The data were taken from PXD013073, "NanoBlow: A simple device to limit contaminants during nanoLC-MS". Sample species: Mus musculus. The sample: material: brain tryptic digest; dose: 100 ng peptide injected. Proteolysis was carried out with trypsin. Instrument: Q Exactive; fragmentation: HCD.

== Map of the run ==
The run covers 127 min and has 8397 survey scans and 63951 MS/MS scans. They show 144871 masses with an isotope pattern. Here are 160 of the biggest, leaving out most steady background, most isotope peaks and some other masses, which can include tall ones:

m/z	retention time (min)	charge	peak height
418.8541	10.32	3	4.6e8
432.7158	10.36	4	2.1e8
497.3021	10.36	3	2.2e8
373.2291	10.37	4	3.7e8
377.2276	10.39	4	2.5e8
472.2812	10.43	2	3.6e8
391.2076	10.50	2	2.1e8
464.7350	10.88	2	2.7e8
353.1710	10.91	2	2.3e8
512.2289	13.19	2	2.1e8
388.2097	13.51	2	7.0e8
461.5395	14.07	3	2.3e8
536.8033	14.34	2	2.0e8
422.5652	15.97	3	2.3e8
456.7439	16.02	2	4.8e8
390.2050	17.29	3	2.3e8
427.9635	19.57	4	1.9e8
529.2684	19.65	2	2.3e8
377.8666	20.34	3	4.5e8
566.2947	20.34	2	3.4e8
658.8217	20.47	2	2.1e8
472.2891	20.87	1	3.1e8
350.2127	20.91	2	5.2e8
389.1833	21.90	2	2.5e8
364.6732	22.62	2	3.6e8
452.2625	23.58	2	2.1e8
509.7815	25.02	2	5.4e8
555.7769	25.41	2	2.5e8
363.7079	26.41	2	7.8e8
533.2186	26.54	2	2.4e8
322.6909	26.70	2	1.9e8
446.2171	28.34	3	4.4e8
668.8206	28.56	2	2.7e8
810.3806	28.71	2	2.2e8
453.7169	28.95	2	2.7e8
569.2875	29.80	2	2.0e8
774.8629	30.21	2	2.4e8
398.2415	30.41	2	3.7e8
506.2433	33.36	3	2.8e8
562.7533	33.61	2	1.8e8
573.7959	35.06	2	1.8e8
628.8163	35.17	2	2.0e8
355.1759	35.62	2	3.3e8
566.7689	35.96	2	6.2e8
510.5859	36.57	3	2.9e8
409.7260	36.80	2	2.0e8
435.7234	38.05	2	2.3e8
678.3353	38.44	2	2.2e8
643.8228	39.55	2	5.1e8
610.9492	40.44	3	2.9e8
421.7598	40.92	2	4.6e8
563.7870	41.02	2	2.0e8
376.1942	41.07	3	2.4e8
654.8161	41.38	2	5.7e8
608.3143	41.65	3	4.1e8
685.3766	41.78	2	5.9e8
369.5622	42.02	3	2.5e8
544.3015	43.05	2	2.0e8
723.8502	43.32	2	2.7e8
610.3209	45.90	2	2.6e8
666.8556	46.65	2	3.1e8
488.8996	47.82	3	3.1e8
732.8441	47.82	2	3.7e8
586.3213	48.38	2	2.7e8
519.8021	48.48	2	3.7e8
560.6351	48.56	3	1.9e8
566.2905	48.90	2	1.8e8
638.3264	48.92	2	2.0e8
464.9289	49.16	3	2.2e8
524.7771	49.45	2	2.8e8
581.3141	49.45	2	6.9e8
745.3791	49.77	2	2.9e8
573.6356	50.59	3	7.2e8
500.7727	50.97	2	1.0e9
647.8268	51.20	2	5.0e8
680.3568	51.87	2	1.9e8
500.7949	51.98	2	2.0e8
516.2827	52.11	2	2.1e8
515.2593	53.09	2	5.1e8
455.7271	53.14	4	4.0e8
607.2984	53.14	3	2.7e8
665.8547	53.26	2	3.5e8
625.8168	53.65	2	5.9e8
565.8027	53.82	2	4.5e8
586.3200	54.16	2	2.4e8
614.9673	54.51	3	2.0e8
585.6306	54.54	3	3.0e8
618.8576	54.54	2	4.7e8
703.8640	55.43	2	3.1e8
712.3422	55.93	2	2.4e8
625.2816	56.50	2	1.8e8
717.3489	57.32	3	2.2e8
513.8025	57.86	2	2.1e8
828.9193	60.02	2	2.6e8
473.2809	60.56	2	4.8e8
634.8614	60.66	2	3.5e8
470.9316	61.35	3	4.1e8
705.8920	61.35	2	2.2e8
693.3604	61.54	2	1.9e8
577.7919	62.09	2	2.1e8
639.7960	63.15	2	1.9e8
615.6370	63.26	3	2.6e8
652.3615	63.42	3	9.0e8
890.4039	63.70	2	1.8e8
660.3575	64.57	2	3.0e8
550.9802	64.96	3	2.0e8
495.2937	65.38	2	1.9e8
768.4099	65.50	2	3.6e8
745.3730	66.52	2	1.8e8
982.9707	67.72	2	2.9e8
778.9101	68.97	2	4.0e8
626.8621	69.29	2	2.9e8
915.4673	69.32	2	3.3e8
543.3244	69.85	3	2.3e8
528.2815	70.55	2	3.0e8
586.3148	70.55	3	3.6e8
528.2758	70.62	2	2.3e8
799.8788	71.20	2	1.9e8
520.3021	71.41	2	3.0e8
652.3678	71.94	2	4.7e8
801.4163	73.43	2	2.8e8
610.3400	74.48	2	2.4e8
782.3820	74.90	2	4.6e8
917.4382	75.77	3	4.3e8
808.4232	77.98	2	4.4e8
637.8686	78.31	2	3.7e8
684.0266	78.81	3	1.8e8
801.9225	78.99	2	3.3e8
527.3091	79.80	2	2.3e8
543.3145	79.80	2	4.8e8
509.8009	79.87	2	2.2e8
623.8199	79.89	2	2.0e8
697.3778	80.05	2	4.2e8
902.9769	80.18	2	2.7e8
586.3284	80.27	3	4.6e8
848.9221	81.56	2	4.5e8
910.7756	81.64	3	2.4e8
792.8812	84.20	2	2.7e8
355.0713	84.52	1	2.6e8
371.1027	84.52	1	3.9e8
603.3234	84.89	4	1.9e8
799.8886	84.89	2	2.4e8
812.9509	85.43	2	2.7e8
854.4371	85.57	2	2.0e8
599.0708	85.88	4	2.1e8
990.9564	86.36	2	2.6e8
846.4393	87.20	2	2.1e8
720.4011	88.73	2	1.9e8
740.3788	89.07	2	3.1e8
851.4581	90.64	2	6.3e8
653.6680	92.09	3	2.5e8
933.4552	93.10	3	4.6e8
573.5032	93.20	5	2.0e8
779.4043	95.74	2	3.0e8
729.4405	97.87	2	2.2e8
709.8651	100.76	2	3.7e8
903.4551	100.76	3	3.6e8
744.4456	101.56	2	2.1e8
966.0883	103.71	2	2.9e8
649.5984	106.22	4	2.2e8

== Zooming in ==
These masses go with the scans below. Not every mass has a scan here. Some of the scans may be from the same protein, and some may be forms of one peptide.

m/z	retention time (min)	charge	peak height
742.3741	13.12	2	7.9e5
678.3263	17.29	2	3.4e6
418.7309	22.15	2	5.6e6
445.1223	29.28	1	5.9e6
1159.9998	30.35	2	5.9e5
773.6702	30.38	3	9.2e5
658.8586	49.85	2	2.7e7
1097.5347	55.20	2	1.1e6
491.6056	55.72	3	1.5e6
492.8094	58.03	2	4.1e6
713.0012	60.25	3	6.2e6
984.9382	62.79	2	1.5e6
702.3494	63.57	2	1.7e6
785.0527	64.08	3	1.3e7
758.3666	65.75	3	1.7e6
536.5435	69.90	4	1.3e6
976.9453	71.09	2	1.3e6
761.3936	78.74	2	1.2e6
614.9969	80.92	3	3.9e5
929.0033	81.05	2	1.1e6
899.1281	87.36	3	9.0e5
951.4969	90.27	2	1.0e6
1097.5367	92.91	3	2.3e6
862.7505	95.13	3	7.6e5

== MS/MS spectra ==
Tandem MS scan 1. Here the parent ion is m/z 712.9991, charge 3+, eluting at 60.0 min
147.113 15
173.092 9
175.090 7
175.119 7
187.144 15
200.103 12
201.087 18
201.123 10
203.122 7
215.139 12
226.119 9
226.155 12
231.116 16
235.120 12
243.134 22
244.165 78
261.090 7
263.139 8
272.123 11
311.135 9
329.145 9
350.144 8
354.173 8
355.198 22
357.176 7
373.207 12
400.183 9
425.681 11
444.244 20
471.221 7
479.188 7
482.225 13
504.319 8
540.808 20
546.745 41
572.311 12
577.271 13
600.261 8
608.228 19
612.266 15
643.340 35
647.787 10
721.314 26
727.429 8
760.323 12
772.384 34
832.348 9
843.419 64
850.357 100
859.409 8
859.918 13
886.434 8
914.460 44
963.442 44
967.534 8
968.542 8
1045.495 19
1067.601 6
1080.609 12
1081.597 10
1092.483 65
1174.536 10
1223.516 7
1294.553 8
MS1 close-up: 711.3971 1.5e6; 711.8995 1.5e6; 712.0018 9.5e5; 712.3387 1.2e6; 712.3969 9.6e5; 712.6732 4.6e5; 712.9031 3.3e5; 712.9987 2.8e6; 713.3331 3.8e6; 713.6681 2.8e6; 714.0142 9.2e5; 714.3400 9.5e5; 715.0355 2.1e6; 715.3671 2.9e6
Fragment annotation: y1 at 147.113; internal AE-28 at 173.092; internal AQ at 200.103; internal AE at 201.087; internal EL-28 at 215.139; y2-18 at 226.155; b2 at 235.120; internal EL at 243.134; y2 at 244.165; internal EM at 261.090; internal AAE at 272.123; internal EAQ-18 at 311.135; internal EAQ at 329.145; b3 at 350.144; y3-18 at 355.198; y3 at 373.207; internal AEAQ at 400.183; b7^2 at 425.681; y4 at 444.244; b4 at 479.188; b8^2 at 482.225; b9^2 at 546.745; b5 at 608.228; b10^2 at 612.266; y6 at 643.340; b11^2 at 647.787; b6 at 721.314; y7 at 772.384; b7-18 at 832.348; y8 at 843.419; b7 at 850.357; y9 at 914.460; b8 at 963.442; y10 at 1045.495; b9 at 1092.483; y11 at 1174.536; b10 at 1223.516; b11 at 1294.553
Best match: PHDEELEIEMAAEAQAEPK
Assignment confidence: 99%

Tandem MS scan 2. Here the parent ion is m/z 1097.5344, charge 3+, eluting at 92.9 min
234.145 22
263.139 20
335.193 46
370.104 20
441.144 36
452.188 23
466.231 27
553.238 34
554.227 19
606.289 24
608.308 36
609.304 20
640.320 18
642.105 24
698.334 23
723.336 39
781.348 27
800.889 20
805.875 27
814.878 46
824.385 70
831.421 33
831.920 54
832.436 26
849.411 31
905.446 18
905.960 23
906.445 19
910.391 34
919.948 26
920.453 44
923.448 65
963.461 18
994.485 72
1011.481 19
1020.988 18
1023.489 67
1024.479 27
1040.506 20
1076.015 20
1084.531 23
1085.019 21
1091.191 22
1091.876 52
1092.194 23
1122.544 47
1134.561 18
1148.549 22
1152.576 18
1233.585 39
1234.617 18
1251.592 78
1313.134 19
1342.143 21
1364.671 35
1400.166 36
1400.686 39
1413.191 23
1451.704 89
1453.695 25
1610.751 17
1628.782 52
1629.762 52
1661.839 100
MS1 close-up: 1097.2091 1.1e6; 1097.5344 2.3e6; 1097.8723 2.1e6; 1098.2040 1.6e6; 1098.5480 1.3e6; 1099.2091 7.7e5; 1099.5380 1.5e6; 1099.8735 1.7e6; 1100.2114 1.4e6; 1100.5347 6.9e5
Fragment annotation: y2 at 234.145; y3 at 335.193; b4 at 452.188; y4 at 466.231; b5 at 553.238; y6 at 608.308; b11^2 at 640.320; y7 at 723.336; b7 at 781.348; b14-18^2 at 805.875; b14^2 at 814.878; y8 at 824.385; y16^2 at 831.421; y16^2 13C at 831.920; y9-18 at 905.446; y9-18 13C at 906.445; b8 at 910.391; b16^2 at 919.948; b16^2 13C at 920.453; y9 at 923.448; b17^2 at 963.461; y10 at 994.485; b18-17^2 at 1011.481; b9 at 1023.489; b19-17^2 at 1076.015; b19^2 at 1084.531; prec-18^3 at 1091.191; y11 at 1122.544; b20^2 at 1148.549; y12-18 at 1233.585; y12 at 1251.592; y13 at 1364.671; y14 at 1451.704; b14-18 at 1610.751; y16 at 1661.839
Best match: GQEHTIDELKQDSFPISLEQAVTDAAMTSK selected as M+1
Assignment confidence: 90%

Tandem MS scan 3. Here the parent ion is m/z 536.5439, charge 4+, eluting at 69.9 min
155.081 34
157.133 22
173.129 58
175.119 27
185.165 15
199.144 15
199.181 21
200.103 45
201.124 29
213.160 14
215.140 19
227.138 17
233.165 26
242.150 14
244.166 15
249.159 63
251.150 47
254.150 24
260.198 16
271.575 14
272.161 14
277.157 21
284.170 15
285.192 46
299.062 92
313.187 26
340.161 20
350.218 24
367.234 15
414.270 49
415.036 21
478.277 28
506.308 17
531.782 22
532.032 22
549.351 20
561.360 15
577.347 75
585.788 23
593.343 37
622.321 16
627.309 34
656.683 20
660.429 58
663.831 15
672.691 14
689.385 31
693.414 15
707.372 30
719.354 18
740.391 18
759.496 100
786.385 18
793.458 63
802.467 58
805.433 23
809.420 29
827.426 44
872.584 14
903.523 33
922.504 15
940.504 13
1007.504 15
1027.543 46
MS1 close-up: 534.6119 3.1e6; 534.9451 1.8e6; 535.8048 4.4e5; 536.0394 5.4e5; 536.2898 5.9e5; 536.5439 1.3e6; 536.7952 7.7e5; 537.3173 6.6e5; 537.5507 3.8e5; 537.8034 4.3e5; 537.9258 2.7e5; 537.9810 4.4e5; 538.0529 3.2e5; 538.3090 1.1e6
Fragment annotation: b2 at 251.150; y2 at 284.170; internal PGGQ at 340.161; b3 at 350.218; b5 at 506.308; a6 at 549.351; b6 at 577.347; y5 at 627.309; y6 at 740.391; y7-18 at 809.420; y7 at 827.426; y8-18 at 922.504; y8 at 940.504; y9 at 1027.543
Best match: LHVVGAPGGQSLSLSLDDLHK
Assignment confidence: 99%

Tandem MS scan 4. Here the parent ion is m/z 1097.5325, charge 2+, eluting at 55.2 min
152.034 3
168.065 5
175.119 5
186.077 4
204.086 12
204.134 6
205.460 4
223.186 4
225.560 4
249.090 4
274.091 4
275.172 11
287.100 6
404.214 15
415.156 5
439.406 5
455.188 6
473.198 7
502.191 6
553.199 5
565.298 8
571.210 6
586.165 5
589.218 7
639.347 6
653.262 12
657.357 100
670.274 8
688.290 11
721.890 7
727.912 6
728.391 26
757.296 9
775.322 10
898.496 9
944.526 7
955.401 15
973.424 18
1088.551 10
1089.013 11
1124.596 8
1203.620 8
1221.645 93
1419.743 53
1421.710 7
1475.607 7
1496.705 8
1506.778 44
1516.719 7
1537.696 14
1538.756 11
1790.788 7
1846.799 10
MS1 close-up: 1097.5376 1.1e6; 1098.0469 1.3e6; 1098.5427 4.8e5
Fragment annotation: y2 at 204.134; y3 at 275.172; internal GGGD at 287.100; y4 at 404.214; b6 at 502.191; internal PPEGLA at 565.298; b7-18 at 571.210; b7 at 589.218; y7-18 at 639.347; y7 at 657.357; b8-18 at 670.274; b8 at 688.290; y8 at 728.391; b9 at 775.322; y10 at 898.496; b11-18 at 955.401; b11 at 973.424; prec-17^2 at 1089.013; y12 at 1124.596; y13-18 at 1203.620; y13 at 1221.645; y15 at 1419.743; y16 at 1506.778; b17 at 1537.696
Best match: SQGGGDSVSPTPPEGLAPGVEAGK
Assignment confidence: 99%

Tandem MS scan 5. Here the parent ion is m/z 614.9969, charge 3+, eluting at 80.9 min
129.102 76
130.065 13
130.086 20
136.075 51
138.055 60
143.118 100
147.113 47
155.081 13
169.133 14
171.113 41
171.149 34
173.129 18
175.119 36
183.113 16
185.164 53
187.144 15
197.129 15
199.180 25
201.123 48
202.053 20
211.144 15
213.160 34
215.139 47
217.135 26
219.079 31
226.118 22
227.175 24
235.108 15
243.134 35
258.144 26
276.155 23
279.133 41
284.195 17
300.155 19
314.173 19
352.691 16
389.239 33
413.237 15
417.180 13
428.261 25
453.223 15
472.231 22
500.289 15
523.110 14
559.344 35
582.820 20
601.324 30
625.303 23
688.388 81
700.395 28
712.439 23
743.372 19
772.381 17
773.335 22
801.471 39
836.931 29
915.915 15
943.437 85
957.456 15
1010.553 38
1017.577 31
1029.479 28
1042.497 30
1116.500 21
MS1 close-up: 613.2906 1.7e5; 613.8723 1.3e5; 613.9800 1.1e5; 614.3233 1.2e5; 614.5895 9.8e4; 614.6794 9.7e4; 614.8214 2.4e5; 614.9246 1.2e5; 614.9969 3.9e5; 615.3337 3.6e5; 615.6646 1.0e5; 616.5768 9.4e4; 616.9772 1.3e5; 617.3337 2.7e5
Fragment annotation: y1-18 at 129.102; y1-17 at 130.086; a2 at 143.118; y1 at 147.113; b2 at 171.113; y2-18 at 258.144; y2 at 276.155; internal AVL at 284.195; internal EAV at 300.155; internal LEA at 314.173; y3 at 389.239; internal VLEA at 413.237; y5 at 559.344; y11^2 at 601.324; y6 at 688.388; y7 at 801.471; y15^2 at 836.931; b9 at 943.437; b10 at 1042.497
Best match: GIVDKEEGDVLEAVLEK
Assignment confidence: 99%

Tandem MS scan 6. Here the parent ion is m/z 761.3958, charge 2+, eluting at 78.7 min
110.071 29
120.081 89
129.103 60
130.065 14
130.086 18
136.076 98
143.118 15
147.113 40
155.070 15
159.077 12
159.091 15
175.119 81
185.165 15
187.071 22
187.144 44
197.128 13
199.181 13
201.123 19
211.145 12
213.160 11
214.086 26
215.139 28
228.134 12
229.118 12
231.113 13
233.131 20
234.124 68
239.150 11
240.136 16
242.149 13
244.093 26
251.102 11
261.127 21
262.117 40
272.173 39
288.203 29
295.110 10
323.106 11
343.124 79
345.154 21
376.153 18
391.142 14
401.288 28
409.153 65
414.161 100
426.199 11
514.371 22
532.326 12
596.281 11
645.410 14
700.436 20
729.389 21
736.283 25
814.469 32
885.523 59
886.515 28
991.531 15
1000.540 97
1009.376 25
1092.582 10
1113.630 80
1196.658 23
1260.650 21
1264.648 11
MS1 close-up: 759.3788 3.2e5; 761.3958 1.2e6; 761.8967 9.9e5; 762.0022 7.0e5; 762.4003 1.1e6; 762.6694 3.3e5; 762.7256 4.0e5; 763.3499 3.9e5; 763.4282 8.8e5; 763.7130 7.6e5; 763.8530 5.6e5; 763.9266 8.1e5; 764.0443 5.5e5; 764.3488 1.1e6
Fragment annotation: Imm-F at 120.081; y1 at 175.119; a2 at 234.124; b2 at 262.117; y2 at 288.203; b3-64 at 345.154; internal M[Oxidation]LD at 376.153; b3-18 at 391.142; y3 at 401.288; b3 at 409.153; y4 at 514.371; y6 at 700.436; prec-64^2 at 729.389; y7 at 814.469; y8 at 885.523; y9 at 1000.540; y10 at 1113.630; y11-64 at 1196.658; y11 at 1260.650
Best match: NFM[Oxidation]LDANGELLIR
Assignment confidence: 99%

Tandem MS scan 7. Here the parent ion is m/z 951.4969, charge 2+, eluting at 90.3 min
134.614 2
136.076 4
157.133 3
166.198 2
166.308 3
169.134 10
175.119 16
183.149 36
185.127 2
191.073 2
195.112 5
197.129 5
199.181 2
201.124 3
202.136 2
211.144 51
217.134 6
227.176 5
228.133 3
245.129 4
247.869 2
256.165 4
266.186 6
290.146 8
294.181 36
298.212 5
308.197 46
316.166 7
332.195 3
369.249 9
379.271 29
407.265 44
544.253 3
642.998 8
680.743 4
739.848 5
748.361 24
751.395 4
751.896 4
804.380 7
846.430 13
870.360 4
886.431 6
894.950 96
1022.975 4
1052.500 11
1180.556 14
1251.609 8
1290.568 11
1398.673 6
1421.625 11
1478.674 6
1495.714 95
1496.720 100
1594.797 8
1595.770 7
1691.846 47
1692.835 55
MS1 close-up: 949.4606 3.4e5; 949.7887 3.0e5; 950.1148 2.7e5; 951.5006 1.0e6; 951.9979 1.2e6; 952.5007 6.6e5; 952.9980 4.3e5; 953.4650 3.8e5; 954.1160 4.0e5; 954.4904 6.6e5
Fragment annotation: internal PV-28 at 169.134; y1 at 175.119; a2 at 183.149; internal PP at 195.112; internal PV at 197.129; b2 at 211.144; internal PF-28 at 217.134; internal NL at 228.133; internal PF at 245.129; y2 at 290.146; internal PPV at 294.181; b3 at 308.197; internal PFA at 316.166; a4 at 379.271; b4 at 407.265; y13-17^2 at 739.848; y13^2 at 748.361; y7 at 804.380; y15^2 at 846.430; y16-17^2 at 886.431; y16^2 at 894.950; y9 at 1052.500; y10 at 1180.556; y11 at 1251.609; y12 at 1398.673; y13-17 at 1478.674; y13 at 1495.714; y13 13C at 1496.720; y14 at 1594.797; y15 at 1691.846
Best match: LPPVPFAQTFGTNLEDR
Assignment confidence: 99%

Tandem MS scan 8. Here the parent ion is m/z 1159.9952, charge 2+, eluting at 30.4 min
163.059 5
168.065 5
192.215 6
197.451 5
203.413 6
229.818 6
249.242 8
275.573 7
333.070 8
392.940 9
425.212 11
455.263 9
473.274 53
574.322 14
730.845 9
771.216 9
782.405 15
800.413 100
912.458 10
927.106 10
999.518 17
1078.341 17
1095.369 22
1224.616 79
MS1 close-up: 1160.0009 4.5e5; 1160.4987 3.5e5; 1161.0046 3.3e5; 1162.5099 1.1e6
Fragment annotation: internal QPQA at 425.212; y4-18 at 455.263; y4 at 473.274; y5 at 574.322; y7-18 at 782.405; y7 at 800.413; y9 at 999.518; b9-17 at 1078.341; b9 at 1095.369; y11 at 1224.616
Best match: SEMC[Carbamidomethyl]ENSEQPQAQPETPTQK
Assignment confidence: 90%

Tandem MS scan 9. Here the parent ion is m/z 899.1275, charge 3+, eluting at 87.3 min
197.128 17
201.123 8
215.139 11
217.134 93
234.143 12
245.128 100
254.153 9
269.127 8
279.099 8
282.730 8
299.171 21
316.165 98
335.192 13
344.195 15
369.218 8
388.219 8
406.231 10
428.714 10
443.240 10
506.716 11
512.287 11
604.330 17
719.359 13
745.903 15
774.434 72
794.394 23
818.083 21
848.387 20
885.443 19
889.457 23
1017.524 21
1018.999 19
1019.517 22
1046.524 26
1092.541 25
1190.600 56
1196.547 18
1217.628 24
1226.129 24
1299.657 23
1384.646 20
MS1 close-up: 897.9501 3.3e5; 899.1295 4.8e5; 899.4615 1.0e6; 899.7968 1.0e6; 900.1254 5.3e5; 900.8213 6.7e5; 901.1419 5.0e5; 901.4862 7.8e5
Fragment annotation: internal PV at 197.128; internal SL at 201.123; a2 at 217.134; y2 at 234.143; b2 at 245.128; b3 at 316.165; y3 at 335.192; internal PVF at 344.195; y4-18 at 388.219; y4 at 406.231; b5 at 512.287; y8 at 774.434; y9 at 889.457; y10 at 1017.524; y19^2 at 1018.999; y20^2 at 1092.541; y22^2 at 1190.600; y12 at 1217.628; y23^2 at 1226.129; y24^2 at 1299.657
Best match: PFAPVFFQSDDKVSLQDPSALATSK
Assignment confidence: 99%

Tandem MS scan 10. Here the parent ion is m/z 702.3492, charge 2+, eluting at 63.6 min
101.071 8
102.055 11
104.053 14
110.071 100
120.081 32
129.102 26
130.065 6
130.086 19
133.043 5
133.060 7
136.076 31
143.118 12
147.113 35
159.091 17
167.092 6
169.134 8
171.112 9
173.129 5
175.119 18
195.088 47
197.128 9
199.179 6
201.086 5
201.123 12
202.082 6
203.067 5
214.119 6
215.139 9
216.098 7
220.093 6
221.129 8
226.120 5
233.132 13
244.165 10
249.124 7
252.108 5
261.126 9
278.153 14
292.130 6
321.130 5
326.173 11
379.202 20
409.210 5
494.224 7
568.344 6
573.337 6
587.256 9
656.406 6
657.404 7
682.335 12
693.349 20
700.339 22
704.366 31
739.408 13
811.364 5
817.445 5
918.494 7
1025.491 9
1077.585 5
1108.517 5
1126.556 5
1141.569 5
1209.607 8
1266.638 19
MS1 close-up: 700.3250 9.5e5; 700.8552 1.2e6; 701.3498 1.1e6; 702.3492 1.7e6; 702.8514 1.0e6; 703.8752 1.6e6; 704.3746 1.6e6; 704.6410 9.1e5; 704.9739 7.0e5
Fragment annotation: Imm-M at 104.053; Imm-H at 110.071; Imm-F at 120.081; y1-18 at 129.102; y1-17 at 130.086; y1 at 147.113; a2 at 167.092; b2 at 195.088; internal TL-18 at 197.128; internal GGS at 202.082; internal TL at 215.139; internal FT-28 at 221.129; internal FT at 249.124; b3 at 252.108; y2-17 at 261.126; y2 at 278.153; internal GSF at 292.130; b4-18 at 321.130; internal PLD at 326.173; y3 at 379.202; y4 at 494.224; b6 at 587.256; b7-18 at 682.335; prec-18^2 at 693.349; b7 at 700.339; y6 at 704.366; y7 at 817.445; y8 at 918.494; b10 at 1025.491; b11 at 1126.556; y11 at 1209.607; y12 at 1266.638
Best match: HGGSFTLPLDTMK
Assignment confidence: 99%

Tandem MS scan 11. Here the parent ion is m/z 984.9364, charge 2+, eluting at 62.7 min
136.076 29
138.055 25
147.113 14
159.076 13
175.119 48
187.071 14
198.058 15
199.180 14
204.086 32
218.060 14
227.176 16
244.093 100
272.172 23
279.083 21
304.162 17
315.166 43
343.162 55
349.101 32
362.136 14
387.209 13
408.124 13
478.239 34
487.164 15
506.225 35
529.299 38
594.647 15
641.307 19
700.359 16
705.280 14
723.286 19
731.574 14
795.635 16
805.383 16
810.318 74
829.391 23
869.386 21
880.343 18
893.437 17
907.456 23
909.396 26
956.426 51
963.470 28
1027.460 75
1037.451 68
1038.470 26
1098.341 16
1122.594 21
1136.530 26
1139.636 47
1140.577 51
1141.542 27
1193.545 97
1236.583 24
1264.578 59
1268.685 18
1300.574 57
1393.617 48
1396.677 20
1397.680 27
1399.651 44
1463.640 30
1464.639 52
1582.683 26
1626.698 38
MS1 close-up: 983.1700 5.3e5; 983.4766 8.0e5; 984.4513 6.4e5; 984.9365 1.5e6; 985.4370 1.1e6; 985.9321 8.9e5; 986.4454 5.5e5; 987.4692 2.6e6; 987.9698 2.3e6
Fragment annotation: Imm-Y at 136.076; a2 at 159.076; y1 at 175.119; b2 at 187.071; b3 at 244.093; a4 at 315.166; b4 at 343.162; y4 at 478.239; internal YYC[Carbamidomethyl] at 487.164; b5 at 506.225; y5 at 641.307; y7 at 869.386; y8 at 956.426; y9-64 at 963.470; y9 at 1027.460; y11-64 at 1236.583; y11 at 1300.574; y12-64 at 1399.651; y12 at 1463.640; y12 13C at 1464.639; y13 at 1626.698
Best match: DAGVYYC[Carbamidomethyl]LASNNYGM[Oxidation]VR
Assignment confidence: 99%

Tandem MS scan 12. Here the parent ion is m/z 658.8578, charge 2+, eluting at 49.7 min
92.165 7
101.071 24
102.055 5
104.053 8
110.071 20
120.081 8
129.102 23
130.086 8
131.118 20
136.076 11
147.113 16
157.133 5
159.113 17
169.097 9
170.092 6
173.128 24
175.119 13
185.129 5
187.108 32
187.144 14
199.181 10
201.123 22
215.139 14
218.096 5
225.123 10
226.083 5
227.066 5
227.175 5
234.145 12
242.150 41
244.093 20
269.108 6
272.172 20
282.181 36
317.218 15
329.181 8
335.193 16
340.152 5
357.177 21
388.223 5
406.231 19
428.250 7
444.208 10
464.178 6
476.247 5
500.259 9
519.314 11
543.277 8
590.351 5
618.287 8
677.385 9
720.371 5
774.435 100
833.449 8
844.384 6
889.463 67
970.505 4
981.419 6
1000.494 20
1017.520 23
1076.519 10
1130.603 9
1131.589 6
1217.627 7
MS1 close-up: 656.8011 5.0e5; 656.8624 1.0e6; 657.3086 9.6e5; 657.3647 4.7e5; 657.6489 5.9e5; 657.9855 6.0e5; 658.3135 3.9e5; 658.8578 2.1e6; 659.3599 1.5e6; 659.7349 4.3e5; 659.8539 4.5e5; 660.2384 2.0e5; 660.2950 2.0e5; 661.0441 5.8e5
Against scan 9, this peptide measures about 1378.66 Da lighter. Recurring here: that scan's y2, y3, y4, y8, y9, y10 and y12.
Fragment annotation: Imm-Q at 101.071; y1-18 at 129.102; y1-17 at 130.086; y1 at 147.113; internal AL-28 at 157.133; a2 at 159.113; b2-18 at 169.097; internal SL-28 at 173.128; internal AL at 185.129; b2 at 187.108; internal SL at 201.123; y2 at 234.145; internal LQ at 242.150; internal QD at 244.093; b3-18 at 282.181; internal SLQ at 329.181; y3 at 335.193; internal LQD at 357.177; y4-18 at 388.223; y4 at 406.231; b4 at 428.250; internal SLQD at 444.208; y10-18^2 at 500.259; y5 at 519.314; b5 at 543.277; y6 at 590.351; y7 at 677.385; y8 at 774.435; y9 at 889.463; y10-17 at 1000.494; y10 at 1017.520; y11 at 1130.603; y12 at 1217.627
Best match: VSLQDPSALATSK
Assignment confidence: 99%

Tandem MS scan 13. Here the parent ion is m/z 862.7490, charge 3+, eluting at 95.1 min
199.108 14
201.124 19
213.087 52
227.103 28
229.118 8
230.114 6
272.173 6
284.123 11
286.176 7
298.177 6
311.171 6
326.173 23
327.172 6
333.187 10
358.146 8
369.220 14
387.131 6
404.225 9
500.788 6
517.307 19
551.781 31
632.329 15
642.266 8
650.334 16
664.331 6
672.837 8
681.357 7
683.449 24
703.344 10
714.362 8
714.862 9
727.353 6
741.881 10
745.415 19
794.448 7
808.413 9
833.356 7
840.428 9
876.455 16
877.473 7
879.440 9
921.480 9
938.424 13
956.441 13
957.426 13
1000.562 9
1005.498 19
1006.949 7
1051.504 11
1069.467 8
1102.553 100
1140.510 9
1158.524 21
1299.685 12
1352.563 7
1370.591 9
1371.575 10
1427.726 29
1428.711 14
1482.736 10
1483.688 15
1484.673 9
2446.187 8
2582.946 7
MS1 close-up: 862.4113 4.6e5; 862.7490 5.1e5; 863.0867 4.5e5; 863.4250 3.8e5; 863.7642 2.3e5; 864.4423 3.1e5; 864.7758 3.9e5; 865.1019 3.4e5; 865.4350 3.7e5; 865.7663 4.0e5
Fragment annotation: internal PE-28 at 199.108; internal TV at 201.124; internal PD at 213.087; internal PE at 227.103; internal DL at 229.118; internal AGT at 230.114; b4-17^2 at 284.123; internal PDL at 326.173; y3 at 333.187; y4 at 404.225; y5 at 517.307; y10^2 at 551.781; y6 at 632.329; y13^2 at 714.362; y13^2 13C at 714.862; y7 at 745.415; y8 at 876.455; b8-18 at 938.424; b8 at 956.441; y9 at 1005.498; b9-18 at 1069.467; y10 at 1102.553; b10-18 at 1140.510; b10 at 1158.524; b12-18 at 1352.563; b12 at 1370.591; y13 at 1427.726; b13 at 1483.688
Best match: EYYKN[Deamidated]GTVMAPDLPEMLDLAGTR selected as M+1
Assignment confidence: 90%

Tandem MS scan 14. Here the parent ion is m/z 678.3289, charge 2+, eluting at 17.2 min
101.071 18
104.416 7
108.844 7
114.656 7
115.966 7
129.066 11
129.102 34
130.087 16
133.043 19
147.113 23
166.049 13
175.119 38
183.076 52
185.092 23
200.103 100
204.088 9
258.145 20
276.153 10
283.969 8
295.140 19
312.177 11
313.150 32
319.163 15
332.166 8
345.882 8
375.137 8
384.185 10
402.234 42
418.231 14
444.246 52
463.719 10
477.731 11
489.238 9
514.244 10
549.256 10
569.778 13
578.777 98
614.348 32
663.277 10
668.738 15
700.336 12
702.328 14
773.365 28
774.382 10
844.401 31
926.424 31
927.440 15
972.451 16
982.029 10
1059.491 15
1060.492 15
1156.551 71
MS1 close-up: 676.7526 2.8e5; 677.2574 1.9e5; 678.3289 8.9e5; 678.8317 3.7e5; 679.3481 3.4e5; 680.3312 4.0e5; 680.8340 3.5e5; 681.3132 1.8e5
Fragment annotation: Imm-Q at 101.071; y1-18 at 129.102; y1-17 at 130.087; y1 at 147.113; b2-17 at 183.076; internal PS at 185.092; b2 at 200.103; y2-18 at 258.145; y2 at 276.153; internal QPS-18 at 295.140; internal QPS at 313.150; b4 at 384.185; y4 at 444.246; y9-18^2 at 477.731; y11-18^2 at 569.778; y11^2 at 578.777; y6 at 702.328; y7 at 773.365; y8 at 844.401; y9 at 972.451; y10 at 1059.491; y10 13C at 1060.492; y11 at 1156.551
Best match: AQPSQAAEEPAEK
Assignment confidence: 99%

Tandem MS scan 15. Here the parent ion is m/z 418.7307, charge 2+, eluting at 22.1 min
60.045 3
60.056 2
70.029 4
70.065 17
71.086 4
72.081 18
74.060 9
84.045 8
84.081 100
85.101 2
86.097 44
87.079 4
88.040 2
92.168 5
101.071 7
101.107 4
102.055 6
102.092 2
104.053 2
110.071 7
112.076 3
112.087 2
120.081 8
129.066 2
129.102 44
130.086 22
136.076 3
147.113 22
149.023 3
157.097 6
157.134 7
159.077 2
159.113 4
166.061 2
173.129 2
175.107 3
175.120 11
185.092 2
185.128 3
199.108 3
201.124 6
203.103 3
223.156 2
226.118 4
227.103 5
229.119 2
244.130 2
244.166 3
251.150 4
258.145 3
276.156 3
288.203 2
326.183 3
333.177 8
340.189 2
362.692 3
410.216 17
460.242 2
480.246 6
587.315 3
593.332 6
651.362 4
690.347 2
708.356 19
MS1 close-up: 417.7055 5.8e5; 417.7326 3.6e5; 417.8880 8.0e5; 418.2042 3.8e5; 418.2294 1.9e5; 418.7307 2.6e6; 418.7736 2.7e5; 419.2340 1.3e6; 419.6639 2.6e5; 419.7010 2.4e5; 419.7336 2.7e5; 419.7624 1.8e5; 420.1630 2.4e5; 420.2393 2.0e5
Fragment annotation: Imm-E-18 at 84.045; Imm-K-17 at 84.081; Imm-L/I at 86.097; Imm-D at 88.040; a1 at 101.107; Imm-E at 102.055; Imm-F at 120.081; y1-18 at 129.102; y1-17 at 130.086; y1 at 147.113; b2-18 at 226.118; b2-17 at 227.103; b2 at 244.130; y2-18 at 258.145; y2 at 276.156; y3 at 333.177; b3-17 at 340.189; prec-17^2 at 410.216; y4 at 480.246; y5 at 593.332; b6 at 690.347; y6 at 708.356
Best match: KDLFGEK
Assignment confidence: 90%

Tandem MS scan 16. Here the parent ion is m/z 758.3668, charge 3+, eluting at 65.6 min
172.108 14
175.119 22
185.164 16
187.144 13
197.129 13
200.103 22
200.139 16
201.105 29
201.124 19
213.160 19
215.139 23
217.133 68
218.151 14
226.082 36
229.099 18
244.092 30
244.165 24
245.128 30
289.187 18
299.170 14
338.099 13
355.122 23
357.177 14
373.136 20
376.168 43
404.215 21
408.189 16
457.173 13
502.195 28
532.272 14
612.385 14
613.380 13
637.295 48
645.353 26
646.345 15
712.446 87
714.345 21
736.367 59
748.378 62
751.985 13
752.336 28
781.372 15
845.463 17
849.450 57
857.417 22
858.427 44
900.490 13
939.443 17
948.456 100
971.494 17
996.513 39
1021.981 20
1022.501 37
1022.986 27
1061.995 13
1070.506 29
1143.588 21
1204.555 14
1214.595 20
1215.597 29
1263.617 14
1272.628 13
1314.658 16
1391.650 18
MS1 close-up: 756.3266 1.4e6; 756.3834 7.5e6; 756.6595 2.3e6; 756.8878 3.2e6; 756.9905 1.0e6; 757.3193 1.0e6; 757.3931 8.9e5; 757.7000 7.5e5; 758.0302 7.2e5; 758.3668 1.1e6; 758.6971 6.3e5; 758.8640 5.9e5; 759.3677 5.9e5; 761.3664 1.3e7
Fragment annotation: y2-18 at 200.139; a2 at 201.105; y2-17 at 201.124; y2 at 218.151; b2 at 229.099; y3 at 289.187; b3 at 376.168; y4 at 404.215; b4 at 532.272; y6 at 645.353; y8 at 845.463; b8 at 939.443; y19^2 at 1022.986; y12 at 1263.617; y14 at 1391.650
Best match: MPFRVNHGASSEDSLLQDAAK
Assignment confidence: 75%
Close rivals: other, 25%

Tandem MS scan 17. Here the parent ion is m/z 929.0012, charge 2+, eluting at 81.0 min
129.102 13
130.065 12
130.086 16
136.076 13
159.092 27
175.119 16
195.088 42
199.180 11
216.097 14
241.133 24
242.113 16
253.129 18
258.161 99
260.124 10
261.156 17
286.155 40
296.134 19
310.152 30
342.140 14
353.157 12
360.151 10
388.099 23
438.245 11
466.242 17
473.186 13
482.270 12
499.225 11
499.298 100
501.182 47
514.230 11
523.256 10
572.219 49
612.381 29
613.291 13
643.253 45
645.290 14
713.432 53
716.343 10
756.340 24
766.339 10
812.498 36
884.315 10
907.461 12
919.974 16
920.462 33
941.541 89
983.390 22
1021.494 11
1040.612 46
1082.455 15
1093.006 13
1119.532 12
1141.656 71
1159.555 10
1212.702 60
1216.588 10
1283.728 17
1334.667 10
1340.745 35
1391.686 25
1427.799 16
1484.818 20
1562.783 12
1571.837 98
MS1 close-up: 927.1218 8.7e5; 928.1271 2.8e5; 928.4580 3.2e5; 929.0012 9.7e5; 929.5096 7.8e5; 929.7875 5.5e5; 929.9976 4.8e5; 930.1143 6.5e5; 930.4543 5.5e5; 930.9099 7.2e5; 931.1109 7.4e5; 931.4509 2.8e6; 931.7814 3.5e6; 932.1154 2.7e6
Fragment annotation: Imm-W at 159.092; y1 at 175.119; internal SGA at 216.097; a2 at 258.161; b2 at 286.155; y4-17 at 482.270; b5-18 at 499.225; y4 at 499.298; y5 at 612.381; b7 at 645.290; y6 at 713.432; b8 at 716.343; y7 at 812.498; y8 at 941.541; y9 at 1040.612; y10 at 1141.656; y11 at 1212.702; y12 at 1283.728; y13 at 1340.745; y14 at 1427.799; y15 at 1484.818; y16 at 1571.837
Best match: WVSGSGAATVEVTLPNLR
Assignment confidence: 99%

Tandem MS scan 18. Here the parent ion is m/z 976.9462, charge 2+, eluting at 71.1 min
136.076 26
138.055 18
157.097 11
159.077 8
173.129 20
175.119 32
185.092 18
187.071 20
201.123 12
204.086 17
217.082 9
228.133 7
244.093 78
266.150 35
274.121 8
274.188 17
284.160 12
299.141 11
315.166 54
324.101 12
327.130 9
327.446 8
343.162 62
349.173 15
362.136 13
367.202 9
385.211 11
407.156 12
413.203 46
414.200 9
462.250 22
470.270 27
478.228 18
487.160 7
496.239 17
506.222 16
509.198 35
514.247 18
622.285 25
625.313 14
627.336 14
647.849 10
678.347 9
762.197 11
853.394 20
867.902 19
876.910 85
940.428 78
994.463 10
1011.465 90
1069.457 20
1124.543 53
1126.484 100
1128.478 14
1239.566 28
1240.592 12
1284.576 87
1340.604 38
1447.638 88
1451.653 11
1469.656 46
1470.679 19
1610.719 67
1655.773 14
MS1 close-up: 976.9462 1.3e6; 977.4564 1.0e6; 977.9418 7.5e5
Compared with scan 11, this peptide measures about 15.98 Da lighter. The peaks in common include scan 11's b2, b3, b4, b5 and y1. Moved by the same mass: scan 11's y4 to 462.250, y5 to 625.313, y7 to 853.394, y8 to 940.428, y9 to 1011.465.
Fragment annotation: Imm-Y at 136.076; internal GV at 157.097; a2 at 159.077; y1 at 175.119; b2 at 187.071; internal AGV at 228.133; b3 at 244.093; internal C[Carbamidomethyl]L at 274.121; y2 at 274.188; a4 at 315.166; internal YC[Carbamidomethyl] at 324.101; b4 at 343.162; y4 at 462.250; a5 at 478.228; b5 at 506.222; y5 at 625.313; y7 at 853.394; y8 at 940.428; y9 at 1011.465; y10 at 1124.543; y11 at 1284.576; y12 at 1447.638; y13 at 1610.719
Best match: DAGVYYC[Carbamidomethyl]LASNNYGMVR
Assignment confidence: 99%
Probable second peptide in the scan: SLPSVETLGC[Carbamidomethyl]TSVIC[Carbamidomethyl]SDK (2+), giving b2 at 201.123; y3 at 349.173; b4 at 385.211; y4 at 509.198; y5 at 622.285; y10 at 1126.484; y11 at 1239.566; y13 at 1469.656

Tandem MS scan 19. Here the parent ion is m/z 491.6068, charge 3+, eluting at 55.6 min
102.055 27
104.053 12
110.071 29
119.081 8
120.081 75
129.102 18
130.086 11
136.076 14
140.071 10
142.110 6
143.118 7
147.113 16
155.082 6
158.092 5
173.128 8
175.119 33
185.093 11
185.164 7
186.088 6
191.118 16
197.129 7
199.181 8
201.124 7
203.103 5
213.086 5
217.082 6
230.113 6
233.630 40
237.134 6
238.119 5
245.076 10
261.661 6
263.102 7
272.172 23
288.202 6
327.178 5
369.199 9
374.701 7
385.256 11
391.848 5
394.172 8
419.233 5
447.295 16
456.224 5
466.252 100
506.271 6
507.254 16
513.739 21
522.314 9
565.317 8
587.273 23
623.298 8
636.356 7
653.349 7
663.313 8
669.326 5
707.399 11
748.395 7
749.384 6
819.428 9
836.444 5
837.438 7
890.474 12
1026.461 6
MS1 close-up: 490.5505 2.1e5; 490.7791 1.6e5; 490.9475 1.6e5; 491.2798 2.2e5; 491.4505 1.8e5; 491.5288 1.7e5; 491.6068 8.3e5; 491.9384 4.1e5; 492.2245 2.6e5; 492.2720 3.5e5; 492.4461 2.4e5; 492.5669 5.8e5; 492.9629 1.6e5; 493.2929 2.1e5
Fragment annotation: Imm-E at 102.055; Imm-H at 110.071; y1-17 at 158.092; y1 at 175.119; y4^2 at 233.630; y3 at 369.199; b4-17 at 394.172; y4 at 466.252; b5-18 at 506.271; b5-17 at 507.254; y5 at 565.317; y6 at 636.356; y7 at 707.399; b7-18 at 748.395; b7-17 at 749.384; b8-18 at 819.428; y8 at 836.444; b8 at 837.438; b9-18 at 890.474
Best match: QPANILEAAVPGHR
Assignment confidence: 99%

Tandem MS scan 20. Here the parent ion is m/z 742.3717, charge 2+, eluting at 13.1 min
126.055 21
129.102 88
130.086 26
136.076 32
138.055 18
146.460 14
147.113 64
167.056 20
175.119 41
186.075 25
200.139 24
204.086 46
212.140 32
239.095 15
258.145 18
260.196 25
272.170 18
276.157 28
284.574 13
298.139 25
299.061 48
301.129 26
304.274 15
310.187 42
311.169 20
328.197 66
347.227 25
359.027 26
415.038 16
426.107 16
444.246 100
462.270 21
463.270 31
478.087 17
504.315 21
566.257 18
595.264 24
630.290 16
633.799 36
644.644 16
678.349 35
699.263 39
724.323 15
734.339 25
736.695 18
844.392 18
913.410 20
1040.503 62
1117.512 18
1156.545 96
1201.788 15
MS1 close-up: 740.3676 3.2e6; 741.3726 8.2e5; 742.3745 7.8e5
Against scan 14, this peptide measures about 128.09 Da heavier. Recurring here: that scan's y1, y2, y4, y8 and y11. Shifted by that mass: scan 14's b2 to 328.197 (b3 here).
Fragment annotation: y1-18 at 129.102; y1-17 at 130.086; y1 at 147.113; b2 at 200.139; y2-18 at 258.145; y2 at 276.157; internal EPA at 298.139; b3-18 at 310.187; b3-17 at 311.169; b3 at 328.197; y4 at 444.246; y12-18^2 at 633.799; y8 at 844.392; b10 at 1040.503; y11 at 1156.545
Best match: KAQPSQAAEEPAEK
Assignment confidence: 90%

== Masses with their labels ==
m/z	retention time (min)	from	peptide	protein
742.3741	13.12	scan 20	KAQPSQAAEEPAEK	Psma1
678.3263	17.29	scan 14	AQPSQAAEEPAEK	Psma1
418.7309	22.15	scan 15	KDLFGEK	Gnao1
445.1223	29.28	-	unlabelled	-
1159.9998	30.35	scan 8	SEMC[Carbamidomethyl]ENSEQPQAQPETPTQK	Rtn3
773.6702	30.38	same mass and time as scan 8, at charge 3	SEMC[Carbamidomethyl]ENSEQPQAQPETPTQK	Rtn3
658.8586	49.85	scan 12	VSLQDPSALATSK	Map2
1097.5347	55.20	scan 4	SQGGGDSVSPTPPEGLAPGVEAGK	Abr
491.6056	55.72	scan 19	QPANILEAAVPGHR	Slc6a5
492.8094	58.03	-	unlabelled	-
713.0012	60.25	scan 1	PHDEELEIEMAAEAQAEPK	Map2
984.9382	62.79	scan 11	DAGVYYC[Carbamidomethyl]LASNNYGM[Oxidation]VR	Cntn1
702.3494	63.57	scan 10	HGGSFTLPLDTMK	Map2
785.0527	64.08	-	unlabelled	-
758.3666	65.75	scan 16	MPFRVNHGASSEDSLLQDAAK (uncertain)	-
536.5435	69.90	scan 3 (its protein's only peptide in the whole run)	LHVVGAPGGQSLSLSLDDLHK	Suox (rests on one peptide)
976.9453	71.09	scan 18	DAGVYYC[Carbamidomethyl]LASNNYGMVR	Cntn1
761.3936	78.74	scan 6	NFM[Oxidation]LDANGELLIR	Cntn1
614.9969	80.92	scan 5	GIVDKEEGDVLEAVLEK	Rtn3
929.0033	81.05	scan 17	WVSGSGAATVEVTLPNLR	Rtn3
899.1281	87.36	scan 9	PFAPVFFQSDDKVSLQDPSALATSK	Map2
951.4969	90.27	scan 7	LPPVPFAQTFGTNLEDR	Map2
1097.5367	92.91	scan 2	GQEHTIDELKQDSFPISLEQAVTDAAMTSK selected as M+1	Map2
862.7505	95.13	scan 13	EYYKN[Deamidated]GTVMAPDLPEMLDLAGTR selected as M+1	Map2

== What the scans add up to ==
- Scans 1, 2, 7, 9, 10, 12 and 13: 7 peptides of Microtubule-associated protein 2 (Map2, P20357). These scans cover residues 219-235, 316-328, 338-362, 484-513, 796-818 and 1331-1349 of its 1828 residues.
- Scans 5, 8 and 17: 3 peptides of Reticulon-3 (Rtn3, Q9ES97). These scans cover residues 434-451, 509-528 and 612-628 of its 964 residues.
- Scans 6, 11 and 18: 2 peptides of Contactin-1 (Cntn1, P12960). These scans cover residues 108-124 and 561-573 of its 1020 residues.
- Scans 14 and 20: 2 peptides of Proteasome subunit alpha type-1 (Psma1, Q9R1P4). These scans cover residues 243-256 of its 263 residues.